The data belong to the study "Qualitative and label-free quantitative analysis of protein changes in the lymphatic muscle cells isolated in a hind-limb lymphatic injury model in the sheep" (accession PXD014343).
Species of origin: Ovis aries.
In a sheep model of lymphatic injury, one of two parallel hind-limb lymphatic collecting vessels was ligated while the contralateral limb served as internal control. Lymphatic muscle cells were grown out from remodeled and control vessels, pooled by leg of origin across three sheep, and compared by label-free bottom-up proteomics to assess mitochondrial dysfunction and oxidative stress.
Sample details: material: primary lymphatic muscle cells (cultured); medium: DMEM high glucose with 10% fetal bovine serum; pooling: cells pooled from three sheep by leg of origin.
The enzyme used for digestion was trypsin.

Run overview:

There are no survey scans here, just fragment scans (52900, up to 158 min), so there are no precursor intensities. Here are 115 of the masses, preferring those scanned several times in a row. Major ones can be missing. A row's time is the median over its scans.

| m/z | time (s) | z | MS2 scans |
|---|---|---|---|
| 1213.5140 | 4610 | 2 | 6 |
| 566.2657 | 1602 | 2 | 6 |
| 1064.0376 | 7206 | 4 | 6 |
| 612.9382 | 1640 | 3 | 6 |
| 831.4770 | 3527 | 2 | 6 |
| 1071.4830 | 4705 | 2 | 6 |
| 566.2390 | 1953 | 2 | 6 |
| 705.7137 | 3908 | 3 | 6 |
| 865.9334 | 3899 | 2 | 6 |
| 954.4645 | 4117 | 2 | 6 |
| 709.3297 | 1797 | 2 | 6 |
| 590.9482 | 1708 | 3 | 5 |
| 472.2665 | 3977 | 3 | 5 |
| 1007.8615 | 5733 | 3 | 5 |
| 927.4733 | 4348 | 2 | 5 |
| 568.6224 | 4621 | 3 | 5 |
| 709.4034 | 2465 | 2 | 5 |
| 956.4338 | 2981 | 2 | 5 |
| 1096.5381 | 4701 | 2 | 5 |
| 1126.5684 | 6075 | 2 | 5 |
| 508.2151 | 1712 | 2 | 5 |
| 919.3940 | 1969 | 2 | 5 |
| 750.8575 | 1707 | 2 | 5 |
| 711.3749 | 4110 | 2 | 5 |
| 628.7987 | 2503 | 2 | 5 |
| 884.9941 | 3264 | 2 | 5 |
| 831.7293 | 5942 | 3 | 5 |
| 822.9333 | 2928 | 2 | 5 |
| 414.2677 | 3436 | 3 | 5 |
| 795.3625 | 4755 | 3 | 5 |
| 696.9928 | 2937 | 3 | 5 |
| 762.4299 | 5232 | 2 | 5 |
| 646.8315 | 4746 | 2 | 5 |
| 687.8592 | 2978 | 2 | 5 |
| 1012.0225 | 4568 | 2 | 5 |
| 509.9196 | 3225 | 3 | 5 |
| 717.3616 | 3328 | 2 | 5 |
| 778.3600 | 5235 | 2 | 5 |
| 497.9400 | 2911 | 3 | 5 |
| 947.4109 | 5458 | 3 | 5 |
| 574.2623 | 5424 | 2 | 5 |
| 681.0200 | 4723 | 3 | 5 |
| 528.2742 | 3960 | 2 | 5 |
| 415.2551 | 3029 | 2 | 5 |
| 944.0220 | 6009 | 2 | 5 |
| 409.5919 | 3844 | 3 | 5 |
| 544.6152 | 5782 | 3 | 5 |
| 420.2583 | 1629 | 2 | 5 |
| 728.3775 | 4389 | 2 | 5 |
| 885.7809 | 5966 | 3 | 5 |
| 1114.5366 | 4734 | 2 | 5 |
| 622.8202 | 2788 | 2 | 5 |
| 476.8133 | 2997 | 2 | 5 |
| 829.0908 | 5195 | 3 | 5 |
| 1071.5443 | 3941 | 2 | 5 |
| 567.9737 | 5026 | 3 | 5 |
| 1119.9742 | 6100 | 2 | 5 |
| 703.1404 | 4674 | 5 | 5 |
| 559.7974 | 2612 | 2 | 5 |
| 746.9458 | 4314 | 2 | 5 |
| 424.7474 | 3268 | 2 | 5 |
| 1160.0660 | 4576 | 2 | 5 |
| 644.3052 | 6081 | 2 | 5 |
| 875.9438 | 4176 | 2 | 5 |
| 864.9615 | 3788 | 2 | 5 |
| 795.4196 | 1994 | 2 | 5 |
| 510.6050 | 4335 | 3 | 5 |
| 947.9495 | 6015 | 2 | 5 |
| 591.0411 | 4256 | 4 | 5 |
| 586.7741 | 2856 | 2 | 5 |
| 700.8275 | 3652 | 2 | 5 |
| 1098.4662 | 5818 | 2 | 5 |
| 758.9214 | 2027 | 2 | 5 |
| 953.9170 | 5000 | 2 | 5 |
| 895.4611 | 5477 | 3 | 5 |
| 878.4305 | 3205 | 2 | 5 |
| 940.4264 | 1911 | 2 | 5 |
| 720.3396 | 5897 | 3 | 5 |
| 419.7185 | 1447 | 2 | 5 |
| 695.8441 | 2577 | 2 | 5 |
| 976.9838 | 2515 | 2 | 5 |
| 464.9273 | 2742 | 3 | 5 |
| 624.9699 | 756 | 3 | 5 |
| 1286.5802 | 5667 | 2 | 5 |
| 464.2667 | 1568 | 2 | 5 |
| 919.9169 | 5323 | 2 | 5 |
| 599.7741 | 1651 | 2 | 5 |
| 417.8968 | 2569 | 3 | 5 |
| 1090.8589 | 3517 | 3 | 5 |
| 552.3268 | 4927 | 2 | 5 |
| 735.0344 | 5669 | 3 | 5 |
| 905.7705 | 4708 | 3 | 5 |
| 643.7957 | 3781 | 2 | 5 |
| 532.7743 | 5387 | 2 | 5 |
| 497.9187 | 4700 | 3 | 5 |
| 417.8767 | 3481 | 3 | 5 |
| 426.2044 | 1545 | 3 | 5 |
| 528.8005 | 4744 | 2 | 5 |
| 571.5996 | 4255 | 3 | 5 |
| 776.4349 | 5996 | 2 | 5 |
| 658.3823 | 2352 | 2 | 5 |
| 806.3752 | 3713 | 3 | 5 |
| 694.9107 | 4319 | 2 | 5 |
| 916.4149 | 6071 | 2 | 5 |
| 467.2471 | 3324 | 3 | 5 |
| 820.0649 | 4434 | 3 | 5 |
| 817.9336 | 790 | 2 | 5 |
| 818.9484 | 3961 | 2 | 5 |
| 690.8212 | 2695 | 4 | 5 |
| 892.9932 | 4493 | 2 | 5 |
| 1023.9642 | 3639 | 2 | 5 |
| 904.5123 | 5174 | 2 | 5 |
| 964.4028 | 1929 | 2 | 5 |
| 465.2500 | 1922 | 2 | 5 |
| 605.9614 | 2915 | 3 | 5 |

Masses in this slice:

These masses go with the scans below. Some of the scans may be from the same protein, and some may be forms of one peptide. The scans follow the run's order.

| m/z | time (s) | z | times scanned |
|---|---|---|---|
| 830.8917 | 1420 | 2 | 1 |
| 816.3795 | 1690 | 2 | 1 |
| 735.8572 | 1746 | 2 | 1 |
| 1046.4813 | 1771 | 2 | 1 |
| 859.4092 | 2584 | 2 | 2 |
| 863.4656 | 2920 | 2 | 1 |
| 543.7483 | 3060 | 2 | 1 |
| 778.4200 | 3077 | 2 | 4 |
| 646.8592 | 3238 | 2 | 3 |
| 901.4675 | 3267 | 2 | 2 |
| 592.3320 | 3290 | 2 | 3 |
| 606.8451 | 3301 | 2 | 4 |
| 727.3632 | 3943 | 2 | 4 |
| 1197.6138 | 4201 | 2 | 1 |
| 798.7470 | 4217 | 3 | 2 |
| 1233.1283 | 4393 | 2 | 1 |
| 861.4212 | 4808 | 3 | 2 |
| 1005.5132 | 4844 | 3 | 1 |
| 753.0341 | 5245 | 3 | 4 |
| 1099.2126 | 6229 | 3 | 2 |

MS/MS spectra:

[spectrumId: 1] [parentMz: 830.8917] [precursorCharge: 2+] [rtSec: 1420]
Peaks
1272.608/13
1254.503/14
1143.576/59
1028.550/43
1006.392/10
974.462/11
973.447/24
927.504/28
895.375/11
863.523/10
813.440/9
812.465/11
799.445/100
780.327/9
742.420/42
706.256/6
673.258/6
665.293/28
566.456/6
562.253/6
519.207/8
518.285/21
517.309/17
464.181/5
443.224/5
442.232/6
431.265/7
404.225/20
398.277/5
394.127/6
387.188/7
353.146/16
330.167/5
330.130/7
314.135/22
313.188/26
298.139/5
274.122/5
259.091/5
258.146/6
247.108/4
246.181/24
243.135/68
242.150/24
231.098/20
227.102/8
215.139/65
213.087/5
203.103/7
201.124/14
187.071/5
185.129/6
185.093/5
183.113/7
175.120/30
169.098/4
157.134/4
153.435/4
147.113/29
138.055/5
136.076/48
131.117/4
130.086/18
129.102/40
Fragment assignments: y1 at 175.120; y4 at 404.225; y5 at 517.309; y7 at 742.420; y8 at 799.445; y9 at 927.504; y10 at 1028.550; y11 at 1143.576; y12 at 1272.608; b2 at 187.071
Best match: EGTTEDTQGPQLGTAR (very high, 99%)
From: PDZ domain-containing protein (JEQ12_008109, A0A835ZS56)

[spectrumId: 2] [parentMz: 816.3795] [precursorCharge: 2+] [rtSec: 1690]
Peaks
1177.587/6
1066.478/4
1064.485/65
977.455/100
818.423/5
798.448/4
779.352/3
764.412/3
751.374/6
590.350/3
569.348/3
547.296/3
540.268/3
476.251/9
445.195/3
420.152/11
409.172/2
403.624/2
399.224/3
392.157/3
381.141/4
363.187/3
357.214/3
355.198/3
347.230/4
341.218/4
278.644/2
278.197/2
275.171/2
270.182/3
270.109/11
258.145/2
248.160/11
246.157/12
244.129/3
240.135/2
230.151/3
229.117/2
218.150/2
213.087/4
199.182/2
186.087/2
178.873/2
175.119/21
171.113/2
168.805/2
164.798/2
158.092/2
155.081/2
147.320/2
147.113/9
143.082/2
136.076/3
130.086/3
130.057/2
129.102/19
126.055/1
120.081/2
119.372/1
Fragment assignments: y1 at 175.119; y2 at 246.157; y4 at 476.251; y7 at 779.352; y9 at 977.455; y10 at 1064.485; b2 at 186.087; a2 at 158.092; internal-GP at 155.081; internal-PD at 213.087; internal-DL at 229.117; internal-GPD at 270.109; internal-LSPT at 399.224
Best match: GQGPDLSPTSTDTEAR (very high, 99%)
From: PDZ domain-containing protein (JEQ12_008109, A0A835ZS56)

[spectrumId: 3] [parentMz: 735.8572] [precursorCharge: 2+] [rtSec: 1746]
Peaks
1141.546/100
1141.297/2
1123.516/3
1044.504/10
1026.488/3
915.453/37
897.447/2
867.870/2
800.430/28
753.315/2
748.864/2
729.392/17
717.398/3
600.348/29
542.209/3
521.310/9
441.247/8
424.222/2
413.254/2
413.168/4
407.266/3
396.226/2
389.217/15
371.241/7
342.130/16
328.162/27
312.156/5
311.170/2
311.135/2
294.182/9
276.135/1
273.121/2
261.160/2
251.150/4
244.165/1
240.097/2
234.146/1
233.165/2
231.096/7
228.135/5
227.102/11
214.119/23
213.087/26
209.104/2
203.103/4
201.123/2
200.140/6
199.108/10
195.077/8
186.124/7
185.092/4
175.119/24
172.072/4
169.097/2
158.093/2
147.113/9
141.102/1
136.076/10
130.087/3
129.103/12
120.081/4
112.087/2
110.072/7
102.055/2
Fragment assignments: y1 at 175.119; y3 at 371.241; y6 at 600.348; y7 at 729.392; y8 at 800.430; y9 at 915.453; y10 at 1044.504; y11 at 1141.546; b2 at 231.096; y1-NH3 at 158.093; y9-H2O at 897.447; y10-H2O at 1026.488; b2-H2O at 213.087; b3-H2O at 312.156; a1 at 102.055; a2 at 203.103; internal-AP-CO at 141.102; internal-AP at 169.097; internal-PE-CO at 199.108; internal-TV at 201.123; internal-PE at 227.102; internal-PED at 342.130; internal-PEDA at 413.168; internal-PEDAE at 542.209; immonium R-NH3 at 112.087
Best match: ETVPEDAEGTAPVR (very high, 99%)
From: PDZ domain-containing protein (JEQ12_008109, A0A835ZS56)

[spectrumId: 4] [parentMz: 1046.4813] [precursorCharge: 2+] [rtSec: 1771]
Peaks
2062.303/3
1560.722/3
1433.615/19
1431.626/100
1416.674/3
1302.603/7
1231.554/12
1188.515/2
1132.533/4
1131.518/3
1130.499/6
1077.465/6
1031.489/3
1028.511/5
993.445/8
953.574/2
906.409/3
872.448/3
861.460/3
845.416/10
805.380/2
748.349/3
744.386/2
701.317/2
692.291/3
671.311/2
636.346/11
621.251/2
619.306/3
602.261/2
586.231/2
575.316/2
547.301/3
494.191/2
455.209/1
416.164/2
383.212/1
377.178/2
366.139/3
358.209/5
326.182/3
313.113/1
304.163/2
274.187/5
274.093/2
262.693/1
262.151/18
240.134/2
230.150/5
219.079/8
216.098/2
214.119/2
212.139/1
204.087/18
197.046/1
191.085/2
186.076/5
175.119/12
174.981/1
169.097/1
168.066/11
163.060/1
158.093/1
Fragment assignments: y1 at 175.119; y2 at 274.187; y5 at 619.306; y6 at 748.349; y9 at 1077.465; y12 at 1431.626; b2 at 219.079; y1-NH3 at 158.093; a2 at 191.085
Best match: SMVNTKPEQAEEESEEVR (high, 90%)
From: Cell division cycle 37, HSP90 cochaperone (CDC37, A0AC11DJC2)
Apparently also in the isolation window: VSASENSLATHSTLAEDDSR, 2+, precursor 1045.49. Ions: y2 at 262.151; y3 at 377.178; y5 at 621.251; y6 at 692.291; y9 at 993.445; y11 at 1231.554

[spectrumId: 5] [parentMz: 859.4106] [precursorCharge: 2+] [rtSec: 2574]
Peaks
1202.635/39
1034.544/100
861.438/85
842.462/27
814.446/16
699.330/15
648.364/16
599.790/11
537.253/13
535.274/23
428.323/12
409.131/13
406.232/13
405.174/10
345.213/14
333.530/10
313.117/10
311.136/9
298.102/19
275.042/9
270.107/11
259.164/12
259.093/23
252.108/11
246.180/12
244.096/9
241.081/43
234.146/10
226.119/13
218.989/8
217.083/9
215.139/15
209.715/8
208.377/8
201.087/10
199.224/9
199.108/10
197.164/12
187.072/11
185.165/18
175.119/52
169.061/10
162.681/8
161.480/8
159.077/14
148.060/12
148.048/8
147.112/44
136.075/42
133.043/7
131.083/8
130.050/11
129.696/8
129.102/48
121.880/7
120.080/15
Fragment assignments: y1 at 147.112; y2 at 234.146; y4 at 406.232; y5 at 535.274; y6 at 648.364; y12 at 1202.635; b2 at 187.072; y1-H2O at 129.102; b2-H2O at 169.061; b3-H2O at 298.102; a2 at 159.077
Best match: EGEEAGTGEPLLEATSK (high, 90%)
From: Cell division cycle 37, HSP90 cochaperone (CDC37, A0AC11DJC2)

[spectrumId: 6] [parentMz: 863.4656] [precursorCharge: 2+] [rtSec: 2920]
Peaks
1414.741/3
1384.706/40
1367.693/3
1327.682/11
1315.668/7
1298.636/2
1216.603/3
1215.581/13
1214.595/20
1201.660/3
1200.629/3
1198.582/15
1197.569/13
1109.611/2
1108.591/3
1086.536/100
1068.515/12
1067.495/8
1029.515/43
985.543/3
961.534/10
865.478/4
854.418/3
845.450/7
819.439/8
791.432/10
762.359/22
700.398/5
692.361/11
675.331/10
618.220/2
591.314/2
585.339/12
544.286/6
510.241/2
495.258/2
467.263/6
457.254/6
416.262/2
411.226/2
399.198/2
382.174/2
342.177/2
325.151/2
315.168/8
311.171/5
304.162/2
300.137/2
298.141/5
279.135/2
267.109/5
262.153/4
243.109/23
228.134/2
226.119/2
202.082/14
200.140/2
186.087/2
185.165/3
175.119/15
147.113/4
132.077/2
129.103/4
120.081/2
Fragment assignments: none
Best match: no reliable match
A peptide near this m/z would explain some peaks: GGQVGLQGPGLSMSGPQR, 2+, precursor 863.43. Ions: y1 at 175.119; b3 at 243.109; b4 at 342.177; b5 at 399.198; y4 at 457.254; y5 at 544.286; y7 at 762.359; y10 at 1029.515; y11 at 1086.536; y12 at 1214.595; y13 at 1327.682; y14 at 1384.706

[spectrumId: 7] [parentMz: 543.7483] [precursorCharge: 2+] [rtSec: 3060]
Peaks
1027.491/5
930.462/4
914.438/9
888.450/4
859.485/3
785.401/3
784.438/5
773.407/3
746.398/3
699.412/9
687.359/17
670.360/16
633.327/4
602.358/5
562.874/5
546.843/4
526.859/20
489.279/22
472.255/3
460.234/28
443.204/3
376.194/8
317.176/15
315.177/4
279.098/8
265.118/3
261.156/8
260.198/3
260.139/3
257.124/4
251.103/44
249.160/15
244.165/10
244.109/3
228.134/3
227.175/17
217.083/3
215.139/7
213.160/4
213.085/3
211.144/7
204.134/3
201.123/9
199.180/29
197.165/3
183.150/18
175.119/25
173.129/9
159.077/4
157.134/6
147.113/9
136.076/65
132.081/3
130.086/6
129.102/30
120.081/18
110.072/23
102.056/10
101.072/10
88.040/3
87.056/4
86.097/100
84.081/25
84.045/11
Fragment assignments: none
Best match: unassigned

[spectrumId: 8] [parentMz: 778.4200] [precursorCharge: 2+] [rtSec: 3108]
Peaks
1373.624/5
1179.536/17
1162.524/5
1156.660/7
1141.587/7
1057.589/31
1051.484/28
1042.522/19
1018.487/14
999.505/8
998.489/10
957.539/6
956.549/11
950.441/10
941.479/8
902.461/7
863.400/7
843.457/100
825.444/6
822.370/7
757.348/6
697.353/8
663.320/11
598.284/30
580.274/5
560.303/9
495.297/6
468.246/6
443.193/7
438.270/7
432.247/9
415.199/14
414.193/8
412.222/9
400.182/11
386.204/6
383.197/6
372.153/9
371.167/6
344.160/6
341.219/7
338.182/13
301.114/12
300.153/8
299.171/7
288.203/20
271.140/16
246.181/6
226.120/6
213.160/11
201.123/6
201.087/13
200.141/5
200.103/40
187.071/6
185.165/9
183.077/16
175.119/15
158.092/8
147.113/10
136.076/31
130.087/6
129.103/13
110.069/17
Fragment assignments: y1 at 147.113; y2 at 246.181; y4 at 432.247; y5 at 560.303; y8 at 843.457; y9 at 956.549; y10 at 1057.589; y11 at 1156.660; b2 at 200.103; b3 at 271.140; b4 at 400.182; y1-H2O at 129.103; y1-NH3 at 130.087; y8-H2O at 825.444; b2-NH3 at 183.077; internal-VQA at 299.171; internal-AEV at 300.153; internal-SVQA at 386.204; internal-PSVQ at 412.222; internal-PSVQAD at 598.284
Best match: AQAEVTLPSVQADVK (very high, 99%)
From: PDZ domain-containing protein (JEQ12_008109, A0A835ZS56)

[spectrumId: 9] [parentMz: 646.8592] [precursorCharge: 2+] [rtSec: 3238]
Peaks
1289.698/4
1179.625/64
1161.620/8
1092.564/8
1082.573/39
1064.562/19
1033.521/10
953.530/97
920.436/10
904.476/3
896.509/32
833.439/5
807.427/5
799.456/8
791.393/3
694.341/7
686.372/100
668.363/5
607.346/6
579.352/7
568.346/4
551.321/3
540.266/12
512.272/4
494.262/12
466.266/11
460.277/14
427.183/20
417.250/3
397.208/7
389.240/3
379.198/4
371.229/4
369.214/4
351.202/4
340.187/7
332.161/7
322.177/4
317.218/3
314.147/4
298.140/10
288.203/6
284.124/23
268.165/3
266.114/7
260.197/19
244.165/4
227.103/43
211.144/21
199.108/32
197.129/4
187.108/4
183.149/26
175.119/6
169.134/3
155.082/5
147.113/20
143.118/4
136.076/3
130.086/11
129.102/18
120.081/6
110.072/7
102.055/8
Fragment assignments: y1 at 147.113; y2 at 260.197; y3 at 389.240; y4 at 460.277; y6 at 686.372; y7 at 799.456; y8 at 896.509; y9 at 953.530; y10 at 1082.573; y11 at 1179.625; b2 at 211.144; b3 at 340.187; b4 at 397.208; b5 at 494.262; b6 at 607.346; b8 at 833.439; b9 at 904.476; b10 at 1033.521; y1-H2O at 129.102; y1-NH3 at 130.086; y3-H2O at 371.229; y6-H2O at 668.363; y10-H2O at 1064.562; y11-H2O at 1161.620; b3-H2O at 322.177; b4-H2O at 379.198; a2 at 183.149; a4 at 369.214; a5 at 466.266; a6 at 579.352; internal-GP at 155.082; internal-PE-CO at 199.108; internal-PE at 227.103; internal-PEG-H2O at 266.114; internal-GPL at 268.165; internal-PEG at 284.124; internal-PEA at 298.140; internal-PEAE at 427.183; internal-PEAEL at 540.266; immonium E at 102.055
Best match: LPEGPLPEAELK (very high, 99%)
From: PDZ domain-containing protein (JEQ12_008109, A0A835ZS56)

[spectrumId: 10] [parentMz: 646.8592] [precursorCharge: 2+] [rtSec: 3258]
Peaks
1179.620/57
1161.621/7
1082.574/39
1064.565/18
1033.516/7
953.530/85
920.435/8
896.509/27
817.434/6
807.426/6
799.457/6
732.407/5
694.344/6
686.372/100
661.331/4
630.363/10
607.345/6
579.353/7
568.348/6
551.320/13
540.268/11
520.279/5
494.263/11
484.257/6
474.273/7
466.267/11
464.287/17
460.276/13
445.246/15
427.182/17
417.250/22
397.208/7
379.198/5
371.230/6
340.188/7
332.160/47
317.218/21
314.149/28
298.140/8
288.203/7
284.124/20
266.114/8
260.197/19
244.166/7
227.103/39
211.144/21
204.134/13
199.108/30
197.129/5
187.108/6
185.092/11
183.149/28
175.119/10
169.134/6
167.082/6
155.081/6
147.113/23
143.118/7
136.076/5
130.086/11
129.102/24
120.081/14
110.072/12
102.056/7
The same precursor as scan 9 and at about the same time. Shared peaks include scan 9's y2, y4, y6, y7, y8, y9, y10 and y11.
Fragment assignments: y1 at 147.113; y2 at 260.197; y4 at 460.276; y6 at 686.372; y7 at 799.457; y8 at 896.509; y9 at 953.530; y10 at 1082.574; y11 at 1179.620; b2 at 211.144; b3 at 340.188; b4 at 397.208; b5 at 494.263; b6 at 607.345; b10 at 1033.516; y1-H2O at 129.102; y1-NH3 at 130.086; y3-H2O at 371.230; y10-H2O at 1064.565; y11-H2O at 1161.621; b4-H2O at 379.198; a2 at 183.149; a5 at 466.267; a6 at 579.353; internal-GP at 155.081; internal-PE-CO at 199.108; internal-PE at 227.103; internal-PEG-H2O at 266.114; internal-PEG at 284.124; internal-PEA at 298.140; internal-PEAE at 427.182; internal-PEAEL at 540.268; immonium E at 102.056
Best match: LPEGPLPEAELK (very high, 99%)
From: PDZ domain-containing protein (JEQ12_008109, A0A835ZS56)

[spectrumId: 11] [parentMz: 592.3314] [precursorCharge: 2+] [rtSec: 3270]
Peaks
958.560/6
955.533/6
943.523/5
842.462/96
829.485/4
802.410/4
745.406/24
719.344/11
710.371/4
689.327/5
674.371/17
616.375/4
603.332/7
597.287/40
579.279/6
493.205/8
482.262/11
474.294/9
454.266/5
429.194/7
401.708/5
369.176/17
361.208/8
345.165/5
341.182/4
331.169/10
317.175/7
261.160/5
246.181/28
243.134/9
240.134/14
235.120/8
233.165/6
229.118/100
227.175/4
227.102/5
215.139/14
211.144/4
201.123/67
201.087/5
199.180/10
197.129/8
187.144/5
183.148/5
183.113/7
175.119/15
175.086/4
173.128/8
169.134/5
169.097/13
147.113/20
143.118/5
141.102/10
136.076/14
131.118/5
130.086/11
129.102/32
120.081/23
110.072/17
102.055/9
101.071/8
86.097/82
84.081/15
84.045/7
Fragment assignments: y1 at 147.113; y2 at 246.181; y3 at 361.208; y4 at 474.294; y5 at 603.332; y6 at 674.371; y7 at 745.406; y8 at 842.462; b2 at 229.118; b7 at 710.371; y1-H2O at 129.102; y1-NH3 at 130.086; a2 at 201.123; internal-PA-CO at 141.102; internal-PA at 169.097; internal-LP-CO at 183.148; internal-AE at 201.087; internal-LP at 211.144; internal-EL-CO at 215.139; internal-PAA at 240.134; internal-EL at 243.134; internal-PAAE at 369.176; internal-AELD at 429.194; internal-PAAEL at 482.262; internal-PAAELD at 597.287; immonium E-H2O at 84.045; immonium K-NH3 at 84.081; immonium L/I at 86.097; immonium E at 102.055
Best match: VELPAAELDVK (very high, 99%)
From: PDZ domain-containing protein (JEQ12_008109, A0A835ZS56)

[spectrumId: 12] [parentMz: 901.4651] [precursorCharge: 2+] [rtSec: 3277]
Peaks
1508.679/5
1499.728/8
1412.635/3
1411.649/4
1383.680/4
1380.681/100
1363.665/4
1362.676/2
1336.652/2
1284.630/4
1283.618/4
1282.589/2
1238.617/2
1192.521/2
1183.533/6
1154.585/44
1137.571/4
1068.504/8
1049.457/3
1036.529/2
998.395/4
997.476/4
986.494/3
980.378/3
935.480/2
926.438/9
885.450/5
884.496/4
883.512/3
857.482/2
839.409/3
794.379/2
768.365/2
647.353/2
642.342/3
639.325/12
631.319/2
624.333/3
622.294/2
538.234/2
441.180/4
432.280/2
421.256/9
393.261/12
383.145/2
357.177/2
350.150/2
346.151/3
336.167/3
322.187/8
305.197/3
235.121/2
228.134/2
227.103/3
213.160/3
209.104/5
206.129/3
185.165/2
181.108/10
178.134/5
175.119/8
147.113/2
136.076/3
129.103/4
Fragment assignments: y1 at 175.119; y2 at 322.187; y7 at 885.450; y8 at 986.494; y10 at 1154.585; y11 at 1283.618; y12 at 1380.681; b2 at 213.160; b4 at 421.256; b6 at 647.353; y12-H2O at 1362.676; y12-NH3 at 1363.665; y13-H2O at 1499.728; a2 at 185.165; a4 at 393.261; internal-AH-CO at 181.108; internal-AH at 209.104; internal-PE at 227.103; internal-HP at 235.121; immonium Y at 136.076; y11 M+1 at 1284.630
Best match: LVAHPEPATGYTLEFR as its M+1 isotope (high, 90%)
From: Fascin (JEQ12_012747, A0A6P7DHG0)

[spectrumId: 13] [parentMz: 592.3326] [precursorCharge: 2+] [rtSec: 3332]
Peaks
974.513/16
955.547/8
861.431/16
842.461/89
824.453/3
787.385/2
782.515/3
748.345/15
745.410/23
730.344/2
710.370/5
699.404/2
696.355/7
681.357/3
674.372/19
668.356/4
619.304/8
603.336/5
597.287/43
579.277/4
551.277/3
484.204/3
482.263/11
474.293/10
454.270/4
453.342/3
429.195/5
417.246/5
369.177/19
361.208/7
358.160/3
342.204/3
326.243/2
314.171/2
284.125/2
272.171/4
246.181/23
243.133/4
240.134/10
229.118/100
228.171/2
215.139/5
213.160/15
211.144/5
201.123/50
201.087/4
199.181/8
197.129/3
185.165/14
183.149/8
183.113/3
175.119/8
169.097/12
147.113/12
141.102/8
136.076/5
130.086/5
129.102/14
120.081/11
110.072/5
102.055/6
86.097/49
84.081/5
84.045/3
The same precursor as scan 11. Recurring here: scan 11's y1, y2, y3, y4, y5, y6, y7 and y8.
Fragment assignments: y1 at 147.113; y2 at 246.181; y3 at 361.208; y4 at 474.293; y5 at 603.336; y6 at 674.372; y7 at 745.410; y8 at 842.461; y9 at 955.547; b2 at 229.118; b3 at 342.204; b7 at 710.370; y1-H2O at 129.102; y1-NH3 at 130.086; y2-H2O at 228.171; y8-H2O at 824.453; a2 at 201.123; internal-PA-CO at 141.102; internal-PA at 169.097; internal-LP-CO at 183.149; internal-AE at 201.087; internal-LP at 211.144; internal-EL-CO at 215.139; internal-PAA at 240.134; internal-EL at 243.133; internal-AEL at 314.171; internal-ELD at 358.160; internal-PAAE at 369.177; internal-AELD at 429.195; internal-PAAEL at 482.263; internal-PAAELD at 597.287; immonium E-H2O at 84.045; immonium K-NH3 at 84.081; immonium L/I at 86.097; immonium E at 102.055
Best match: VELPAAELDVK (very high, 99%)
From: PDZ domain-containing protein (JEQ12_008109, A0A835ZS56)

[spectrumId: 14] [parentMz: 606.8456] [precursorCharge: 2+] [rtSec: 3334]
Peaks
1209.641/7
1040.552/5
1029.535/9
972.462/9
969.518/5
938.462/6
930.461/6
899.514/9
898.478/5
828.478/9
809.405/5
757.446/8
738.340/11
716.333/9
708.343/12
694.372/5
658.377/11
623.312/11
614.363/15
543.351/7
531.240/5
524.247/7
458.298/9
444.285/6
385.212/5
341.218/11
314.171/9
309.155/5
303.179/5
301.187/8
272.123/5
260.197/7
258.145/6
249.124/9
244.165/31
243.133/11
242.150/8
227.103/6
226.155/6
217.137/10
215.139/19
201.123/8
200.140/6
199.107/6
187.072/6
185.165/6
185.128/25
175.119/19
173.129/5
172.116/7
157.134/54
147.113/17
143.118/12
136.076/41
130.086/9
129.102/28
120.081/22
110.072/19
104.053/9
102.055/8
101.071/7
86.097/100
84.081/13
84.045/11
Fragment assignments: y1 at 147.113; y2 at 244.165; y4 at 444.285; y5 at 543.351; y6 at 658.377; y7 at 757.446; y8 at 828.478; y9 at 899.514; b2 at 185.128; b3 at 314.171; b4 at 385.212; b10 at 969.518; y1-H2O at 129.102; y1-NH3 at 130.086; y2-H2O at 226.155; a2 at 157.134; internal-AAV at 242.150; internal-EAA at 272.123; immonium E-H2O at 84.045; immonium K-NH3 at 84.081; immonium L/I at 86.097; immonium E at 102.055
Best match: AIEAAVDVSLPK (very high, 99%)
From: PDZ domain-containing protein (JEQ12_008109, A0A835ZS56)
Apparently also in the isolation window: EFSIDVGYER, 2+, precursor 607.79. Ions: y1 at 175.119; y4 at 524.247; y5 at 623.312; y6 at 738.340; y8 at 938.462

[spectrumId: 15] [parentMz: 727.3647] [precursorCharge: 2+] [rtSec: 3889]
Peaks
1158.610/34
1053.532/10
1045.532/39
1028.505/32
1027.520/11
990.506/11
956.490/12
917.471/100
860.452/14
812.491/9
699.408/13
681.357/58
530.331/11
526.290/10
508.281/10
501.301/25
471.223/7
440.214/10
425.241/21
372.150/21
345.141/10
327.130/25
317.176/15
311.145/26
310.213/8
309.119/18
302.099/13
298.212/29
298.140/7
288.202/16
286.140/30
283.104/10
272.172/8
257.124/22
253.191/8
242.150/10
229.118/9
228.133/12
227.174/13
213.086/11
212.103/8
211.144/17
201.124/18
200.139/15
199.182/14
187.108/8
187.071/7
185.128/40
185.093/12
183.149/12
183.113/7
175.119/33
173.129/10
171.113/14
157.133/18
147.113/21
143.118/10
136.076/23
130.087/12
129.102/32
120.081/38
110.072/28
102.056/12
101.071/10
Fragment assignments: y1 at 175.119; y2 at 288.202; b4 at 327.130; b5 at 440.214; b4-H2O at 309.119; immonium E at 102.056
Best match: GDGPLPEELEELR (high, 90%)
From: RUS family member 1 (RUSF1, A0AC11CKS3)

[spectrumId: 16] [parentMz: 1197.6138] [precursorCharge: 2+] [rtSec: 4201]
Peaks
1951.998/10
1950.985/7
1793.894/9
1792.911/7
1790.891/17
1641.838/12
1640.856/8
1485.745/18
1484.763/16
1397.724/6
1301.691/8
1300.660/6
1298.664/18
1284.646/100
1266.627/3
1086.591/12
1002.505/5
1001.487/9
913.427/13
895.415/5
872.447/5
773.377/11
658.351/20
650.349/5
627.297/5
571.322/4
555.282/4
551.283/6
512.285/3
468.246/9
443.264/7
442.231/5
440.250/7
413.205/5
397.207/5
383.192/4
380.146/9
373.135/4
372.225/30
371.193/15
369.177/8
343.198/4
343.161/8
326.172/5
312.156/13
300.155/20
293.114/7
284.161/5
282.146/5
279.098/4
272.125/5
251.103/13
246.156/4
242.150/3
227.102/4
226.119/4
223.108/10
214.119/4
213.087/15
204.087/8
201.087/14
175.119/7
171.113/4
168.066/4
Fragment assignments: y4 at 372.225; y5 at 443.264; y6 at 571.322; y7 at 658.351; y8 at 773.377; y9 at 872.447; y10 at 1001.487; y13 at 1284.646; y14 at 1397.724; y15 at 1484.763; b3 at 300.155; b4 at 371.193; b5 at 468.246; y13-H2O at 1266.627; b3-H2O at 282.146; a4 at 343.198; a5 at 440.250; internal-VA at 171.113; internal-PD at 213.087; internal-APG at 226.119; internal-VAA at 242.150; internal-PSV at 284.161; internal-PDV at 312.156; internal-APDV at 383.192; internal-PSVE at 413.205; internal-PDVEVS at 627.297
Best match: EVAAPDVEVSLPSVEVDSQAPGAK (very high, 98%)
From: PDZ domain-containing protein (JEQ12_008109, A0A835ZS56)

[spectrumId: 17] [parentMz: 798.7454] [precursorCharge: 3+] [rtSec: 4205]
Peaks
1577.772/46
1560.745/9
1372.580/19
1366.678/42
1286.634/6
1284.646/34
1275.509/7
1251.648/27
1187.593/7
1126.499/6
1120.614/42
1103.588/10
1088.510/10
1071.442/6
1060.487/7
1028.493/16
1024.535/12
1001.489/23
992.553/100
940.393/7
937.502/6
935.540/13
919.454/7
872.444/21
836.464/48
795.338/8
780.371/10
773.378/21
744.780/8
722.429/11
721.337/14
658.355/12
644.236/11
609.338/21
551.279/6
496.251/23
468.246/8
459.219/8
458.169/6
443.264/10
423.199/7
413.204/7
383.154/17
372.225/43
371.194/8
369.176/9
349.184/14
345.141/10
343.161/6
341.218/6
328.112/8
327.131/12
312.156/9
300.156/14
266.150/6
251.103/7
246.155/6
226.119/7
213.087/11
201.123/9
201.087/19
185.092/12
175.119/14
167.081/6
The same neutral mass as scan 16, in a different charge state and at about the same time. Shared peaks include that scan's b5, y4, y5, y7, y8, y9, y10 and y13.
Fragment assignments: y4 at 372.225; y5 at 443.264; y7 at 658.355; y8 at 773.378; y9 at 872.444; y10 at 1001.489; y12 at 1187.593; y13 at 1284.646; b3 at 300.156; b4 at 371.194; b5 at 468.246; a2 at 201.123; internal-APG at 226.119; internal-PDV at 312.156; internal-PSVE at 413.204
Best match: EVAAPDVEVSLPSVEVDSQAPGAK (high, 90%)
From: PDZ domain-containing protein (JEQ12_008109, A0A835ZS56)

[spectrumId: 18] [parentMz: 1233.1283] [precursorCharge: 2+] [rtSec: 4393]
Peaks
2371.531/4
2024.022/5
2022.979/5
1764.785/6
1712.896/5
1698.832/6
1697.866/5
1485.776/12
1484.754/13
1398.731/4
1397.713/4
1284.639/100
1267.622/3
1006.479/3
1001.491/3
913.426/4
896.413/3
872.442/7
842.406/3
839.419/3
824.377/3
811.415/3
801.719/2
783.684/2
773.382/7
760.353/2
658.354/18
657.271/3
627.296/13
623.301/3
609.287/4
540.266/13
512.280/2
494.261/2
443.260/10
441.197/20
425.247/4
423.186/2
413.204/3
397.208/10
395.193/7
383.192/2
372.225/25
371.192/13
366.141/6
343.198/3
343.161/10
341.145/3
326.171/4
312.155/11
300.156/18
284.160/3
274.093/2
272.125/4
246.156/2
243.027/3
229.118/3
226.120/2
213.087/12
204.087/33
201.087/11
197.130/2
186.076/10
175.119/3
Relative to scan 17, this peptide measures about 71.03 Da heavier. Shared peaks include scan 17's y4, y5, y7, y8, y9, y10 and y13. Shifted by that mass: that scan's b3 to 371.192 (b4 here).
Fragment assignments: y4 at 372.225; y5 at 443.260; y7 at 658.354; y8 at 773.382; y9 at 872.442; y10 at 1001.491; y13 at 1284.639; y14 at 1397.713; y15 at 1484.754; y17 at 1712.896; y20 at 2024.022; b2 at 201.087; b3 at 300.156; b4 at 371.192; b20 at 2022.979; y13-NH3 at 1267.622; a4 at 343.198; internal-PD at 213.087; internal-APG at 226.120; internal-EV at 229.118; internal-PSV at 284.160; internal-PDV at 312.155; internal-APDV at 383.192; internal-PSVE at 413.204; internal-PDVE at 441.197; internal-PDVEV at 540.266; internal-PDVEVS at 627.296
Best match: AEVAAPDVEVSLPSVEVDSQAPGAK (very high, 99%)
From: PDZ domain-containing protein (JEQ12_008109, A0A835ZS56)

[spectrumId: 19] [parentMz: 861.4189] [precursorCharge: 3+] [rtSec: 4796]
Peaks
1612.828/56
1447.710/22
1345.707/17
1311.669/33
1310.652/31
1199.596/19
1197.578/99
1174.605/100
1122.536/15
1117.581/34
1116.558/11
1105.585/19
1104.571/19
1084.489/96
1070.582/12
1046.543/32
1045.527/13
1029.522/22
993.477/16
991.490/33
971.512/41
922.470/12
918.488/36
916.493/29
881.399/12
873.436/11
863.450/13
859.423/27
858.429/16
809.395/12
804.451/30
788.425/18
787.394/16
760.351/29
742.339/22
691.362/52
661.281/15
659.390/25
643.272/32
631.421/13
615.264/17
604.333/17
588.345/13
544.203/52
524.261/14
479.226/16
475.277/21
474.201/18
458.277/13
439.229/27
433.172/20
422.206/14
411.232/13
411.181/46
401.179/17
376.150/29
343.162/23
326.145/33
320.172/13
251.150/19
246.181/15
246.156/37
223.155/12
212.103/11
Fragment assignments: y6 at 588.345; y7 at 659.390; y8 at 788.425; y9 at 916.493; y10 at 1045.527; y11 at 1116.558
Best match: GGAGPAELLEEAGPSEAEQEAITAAGR as its M+1 isotope (low, 60%); other (low, 40%)
From: PDZ domain-containing protein (JEQ12_008109, A0A835ZS56), if the peptide is right

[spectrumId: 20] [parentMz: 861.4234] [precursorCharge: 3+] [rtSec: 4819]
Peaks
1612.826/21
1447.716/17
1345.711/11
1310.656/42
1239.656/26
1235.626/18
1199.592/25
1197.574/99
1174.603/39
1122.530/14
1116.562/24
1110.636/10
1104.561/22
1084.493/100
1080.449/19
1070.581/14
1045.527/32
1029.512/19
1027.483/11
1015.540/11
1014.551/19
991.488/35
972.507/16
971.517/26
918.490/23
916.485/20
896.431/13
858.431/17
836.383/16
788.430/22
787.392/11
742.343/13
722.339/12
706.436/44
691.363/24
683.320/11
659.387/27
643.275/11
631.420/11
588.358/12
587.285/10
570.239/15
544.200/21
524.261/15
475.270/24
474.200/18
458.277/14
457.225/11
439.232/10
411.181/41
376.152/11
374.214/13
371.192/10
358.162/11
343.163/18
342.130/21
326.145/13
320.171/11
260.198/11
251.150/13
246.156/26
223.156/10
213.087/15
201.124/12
Fragment assignments: y4 at 374.214; y5 at 475.270; y6 at 588.358; y7 at 659.387; y8 at 788.430; y9 at 916.485; y10 at 1045.527; y11 at 1116.562
Best match: GGAGPAELLEEAGPSEAEQEAITAAGR as its M+1 isotope (high, 90%)
From: PDZ domain-containing protein (JEQ12_008109, A0A835ZS56)

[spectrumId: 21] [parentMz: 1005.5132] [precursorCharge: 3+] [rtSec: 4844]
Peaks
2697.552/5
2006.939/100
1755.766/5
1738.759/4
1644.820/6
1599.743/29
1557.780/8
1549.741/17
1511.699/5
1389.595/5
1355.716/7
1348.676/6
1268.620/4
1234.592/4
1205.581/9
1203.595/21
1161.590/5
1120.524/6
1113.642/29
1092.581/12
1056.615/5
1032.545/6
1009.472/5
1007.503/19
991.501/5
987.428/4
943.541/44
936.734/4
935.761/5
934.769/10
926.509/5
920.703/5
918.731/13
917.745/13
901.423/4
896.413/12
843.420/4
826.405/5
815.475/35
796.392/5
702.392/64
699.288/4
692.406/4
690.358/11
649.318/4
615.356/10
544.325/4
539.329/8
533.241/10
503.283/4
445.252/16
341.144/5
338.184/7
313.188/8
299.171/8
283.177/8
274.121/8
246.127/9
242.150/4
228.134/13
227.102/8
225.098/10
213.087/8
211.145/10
Fragment assignments: y4 at 503.283; y14 at 1549.741; b3 at 338.184; b6 at 692.406; b10 at 1092.581
Best match: THVLQLANTNPLYPDFSTSANNIQIDK (low, 60%); other (low, 40%)
From: N-acetylgalactosamine kinase (JEQ12_018272, A0A836A0Q7), if the peptide is right

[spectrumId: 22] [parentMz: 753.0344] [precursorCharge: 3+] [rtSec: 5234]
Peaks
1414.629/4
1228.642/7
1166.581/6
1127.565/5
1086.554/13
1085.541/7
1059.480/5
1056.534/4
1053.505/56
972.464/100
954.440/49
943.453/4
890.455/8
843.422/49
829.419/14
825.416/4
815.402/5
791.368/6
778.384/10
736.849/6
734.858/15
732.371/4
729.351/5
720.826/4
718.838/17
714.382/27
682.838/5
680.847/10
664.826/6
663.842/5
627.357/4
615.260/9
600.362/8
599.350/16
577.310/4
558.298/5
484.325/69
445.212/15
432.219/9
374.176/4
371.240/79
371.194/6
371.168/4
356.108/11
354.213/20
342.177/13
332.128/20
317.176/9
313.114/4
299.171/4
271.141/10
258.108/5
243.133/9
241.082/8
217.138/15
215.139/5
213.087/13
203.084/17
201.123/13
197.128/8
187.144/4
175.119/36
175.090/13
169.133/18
Fragment assignments: none
Best match: no reliable match

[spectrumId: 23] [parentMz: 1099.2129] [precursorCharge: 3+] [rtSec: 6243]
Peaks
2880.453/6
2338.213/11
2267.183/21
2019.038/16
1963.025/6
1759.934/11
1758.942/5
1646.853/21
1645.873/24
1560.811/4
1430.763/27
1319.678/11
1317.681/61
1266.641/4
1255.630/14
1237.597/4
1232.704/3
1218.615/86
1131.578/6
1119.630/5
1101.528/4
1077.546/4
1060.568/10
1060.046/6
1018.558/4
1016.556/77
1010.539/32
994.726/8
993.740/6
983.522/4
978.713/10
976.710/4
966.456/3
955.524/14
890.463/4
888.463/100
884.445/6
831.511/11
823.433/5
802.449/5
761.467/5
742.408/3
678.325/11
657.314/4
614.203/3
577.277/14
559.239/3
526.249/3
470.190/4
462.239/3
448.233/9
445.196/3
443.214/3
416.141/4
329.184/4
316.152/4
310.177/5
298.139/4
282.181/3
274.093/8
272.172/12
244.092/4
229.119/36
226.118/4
Fragment assignments: none
Best match: unknown

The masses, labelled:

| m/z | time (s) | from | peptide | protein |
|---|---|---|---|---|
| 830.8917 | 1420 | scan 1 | EGTTEDTQGPQLGTAR | PDZ domain-containing protein (A0A835ZS56) |
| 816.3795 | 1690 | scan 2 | GQGPDLSPTSTDTEAR | PDZ domain-containing protein (A0A835ZS56) |
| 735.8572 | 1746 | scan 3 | ETVPEDAEGTAPVR | PDZ domain-containing protein (A0A835ZS56) |
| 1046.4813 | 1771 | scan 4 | SMVNTKPEQAEEESEEVR | CDC37 |
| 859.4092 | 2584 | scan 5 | EGEEAGTGEPLLEATSK | CDC37 |
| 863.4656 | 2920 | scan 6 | unknown | - |
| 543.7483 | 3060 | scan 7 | unknown | - |
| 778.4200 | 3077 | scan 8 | AQAEVTLPSVQADVK | PDZ domain-containing protein (A0A835ZS56) |
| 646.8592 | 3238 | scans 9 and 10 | LPEGPLPEAELK | PDZ domain-containing protein (A0A835ZS56) |
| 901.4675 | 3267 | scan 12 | LVAHPEPATGYTLEFR as its M+1 isotope | Fascin (A0A6P7DHG0) |
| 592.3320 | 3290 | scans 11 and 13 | VELPAAELDVK | PDZ domain-containing protein (A0A835ZS56) |
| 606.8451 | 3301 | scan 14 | AIEAAVDVSLPK | PDZ domain-containing protein (A0A835ZS56) |
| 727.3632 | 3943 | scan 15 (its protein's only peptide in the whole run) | GDGPLPEELEELR | RUSF1 (rests on one peptide) |
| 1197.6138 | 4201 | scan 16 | EVAAPDVEVSLPSVEVDSQAPGAK | PDZ domain-containing protein (A0A835ZS56) |
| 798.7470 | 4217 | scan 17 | EVAAPDVEVSLPSVEVDSQAPGAK | PDZ domain-containing protein (A0A835ZS56) |
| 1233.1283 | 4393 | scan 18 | AEVAAPDVEVSLPSVEVDSQAPGAK | PDZ domain-containing protein (A0A835ZS56) |
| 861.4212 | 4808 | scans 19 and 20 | GGAGPAELLEEAGPSEAEQEAITAAGR as its M+1 isotope | PDZ domain-containing protein (A0A835ZS56) |
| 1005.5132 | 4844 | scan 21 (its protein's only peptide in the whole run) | THVLQLANTNPLYPDFSTSANNIQIDK (uncertain) | N-acetylgalactosamine kinase (A0A836A0Q7), if the peptide is right (rests on one peptide) |
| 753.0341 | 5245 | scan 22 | unknown | - |
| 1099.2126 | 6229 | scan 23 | unknown | - |

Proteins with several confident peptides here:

- Scans 1, 2, 3, 8, 9, 10, 11, 13, 14, 16, 17, 18 and 20: 10 peptides of PDZ domain-containing protein (JEQ12_008109, A0A835ZS56). These scans cover residues 256-271, 311-337, 398-413, 449-462, 605-631, 637-647, 655-666 and 712-736 of its 4106 residues. Scan 19 may belong here too.
- Scans 4 and 5: 2 peptides of Cell division cycle 37, HSP90 cochaperone (CDC37, A0AC11DJC2). These scans cover residues 187-204 and 448-464 of its 473 residues.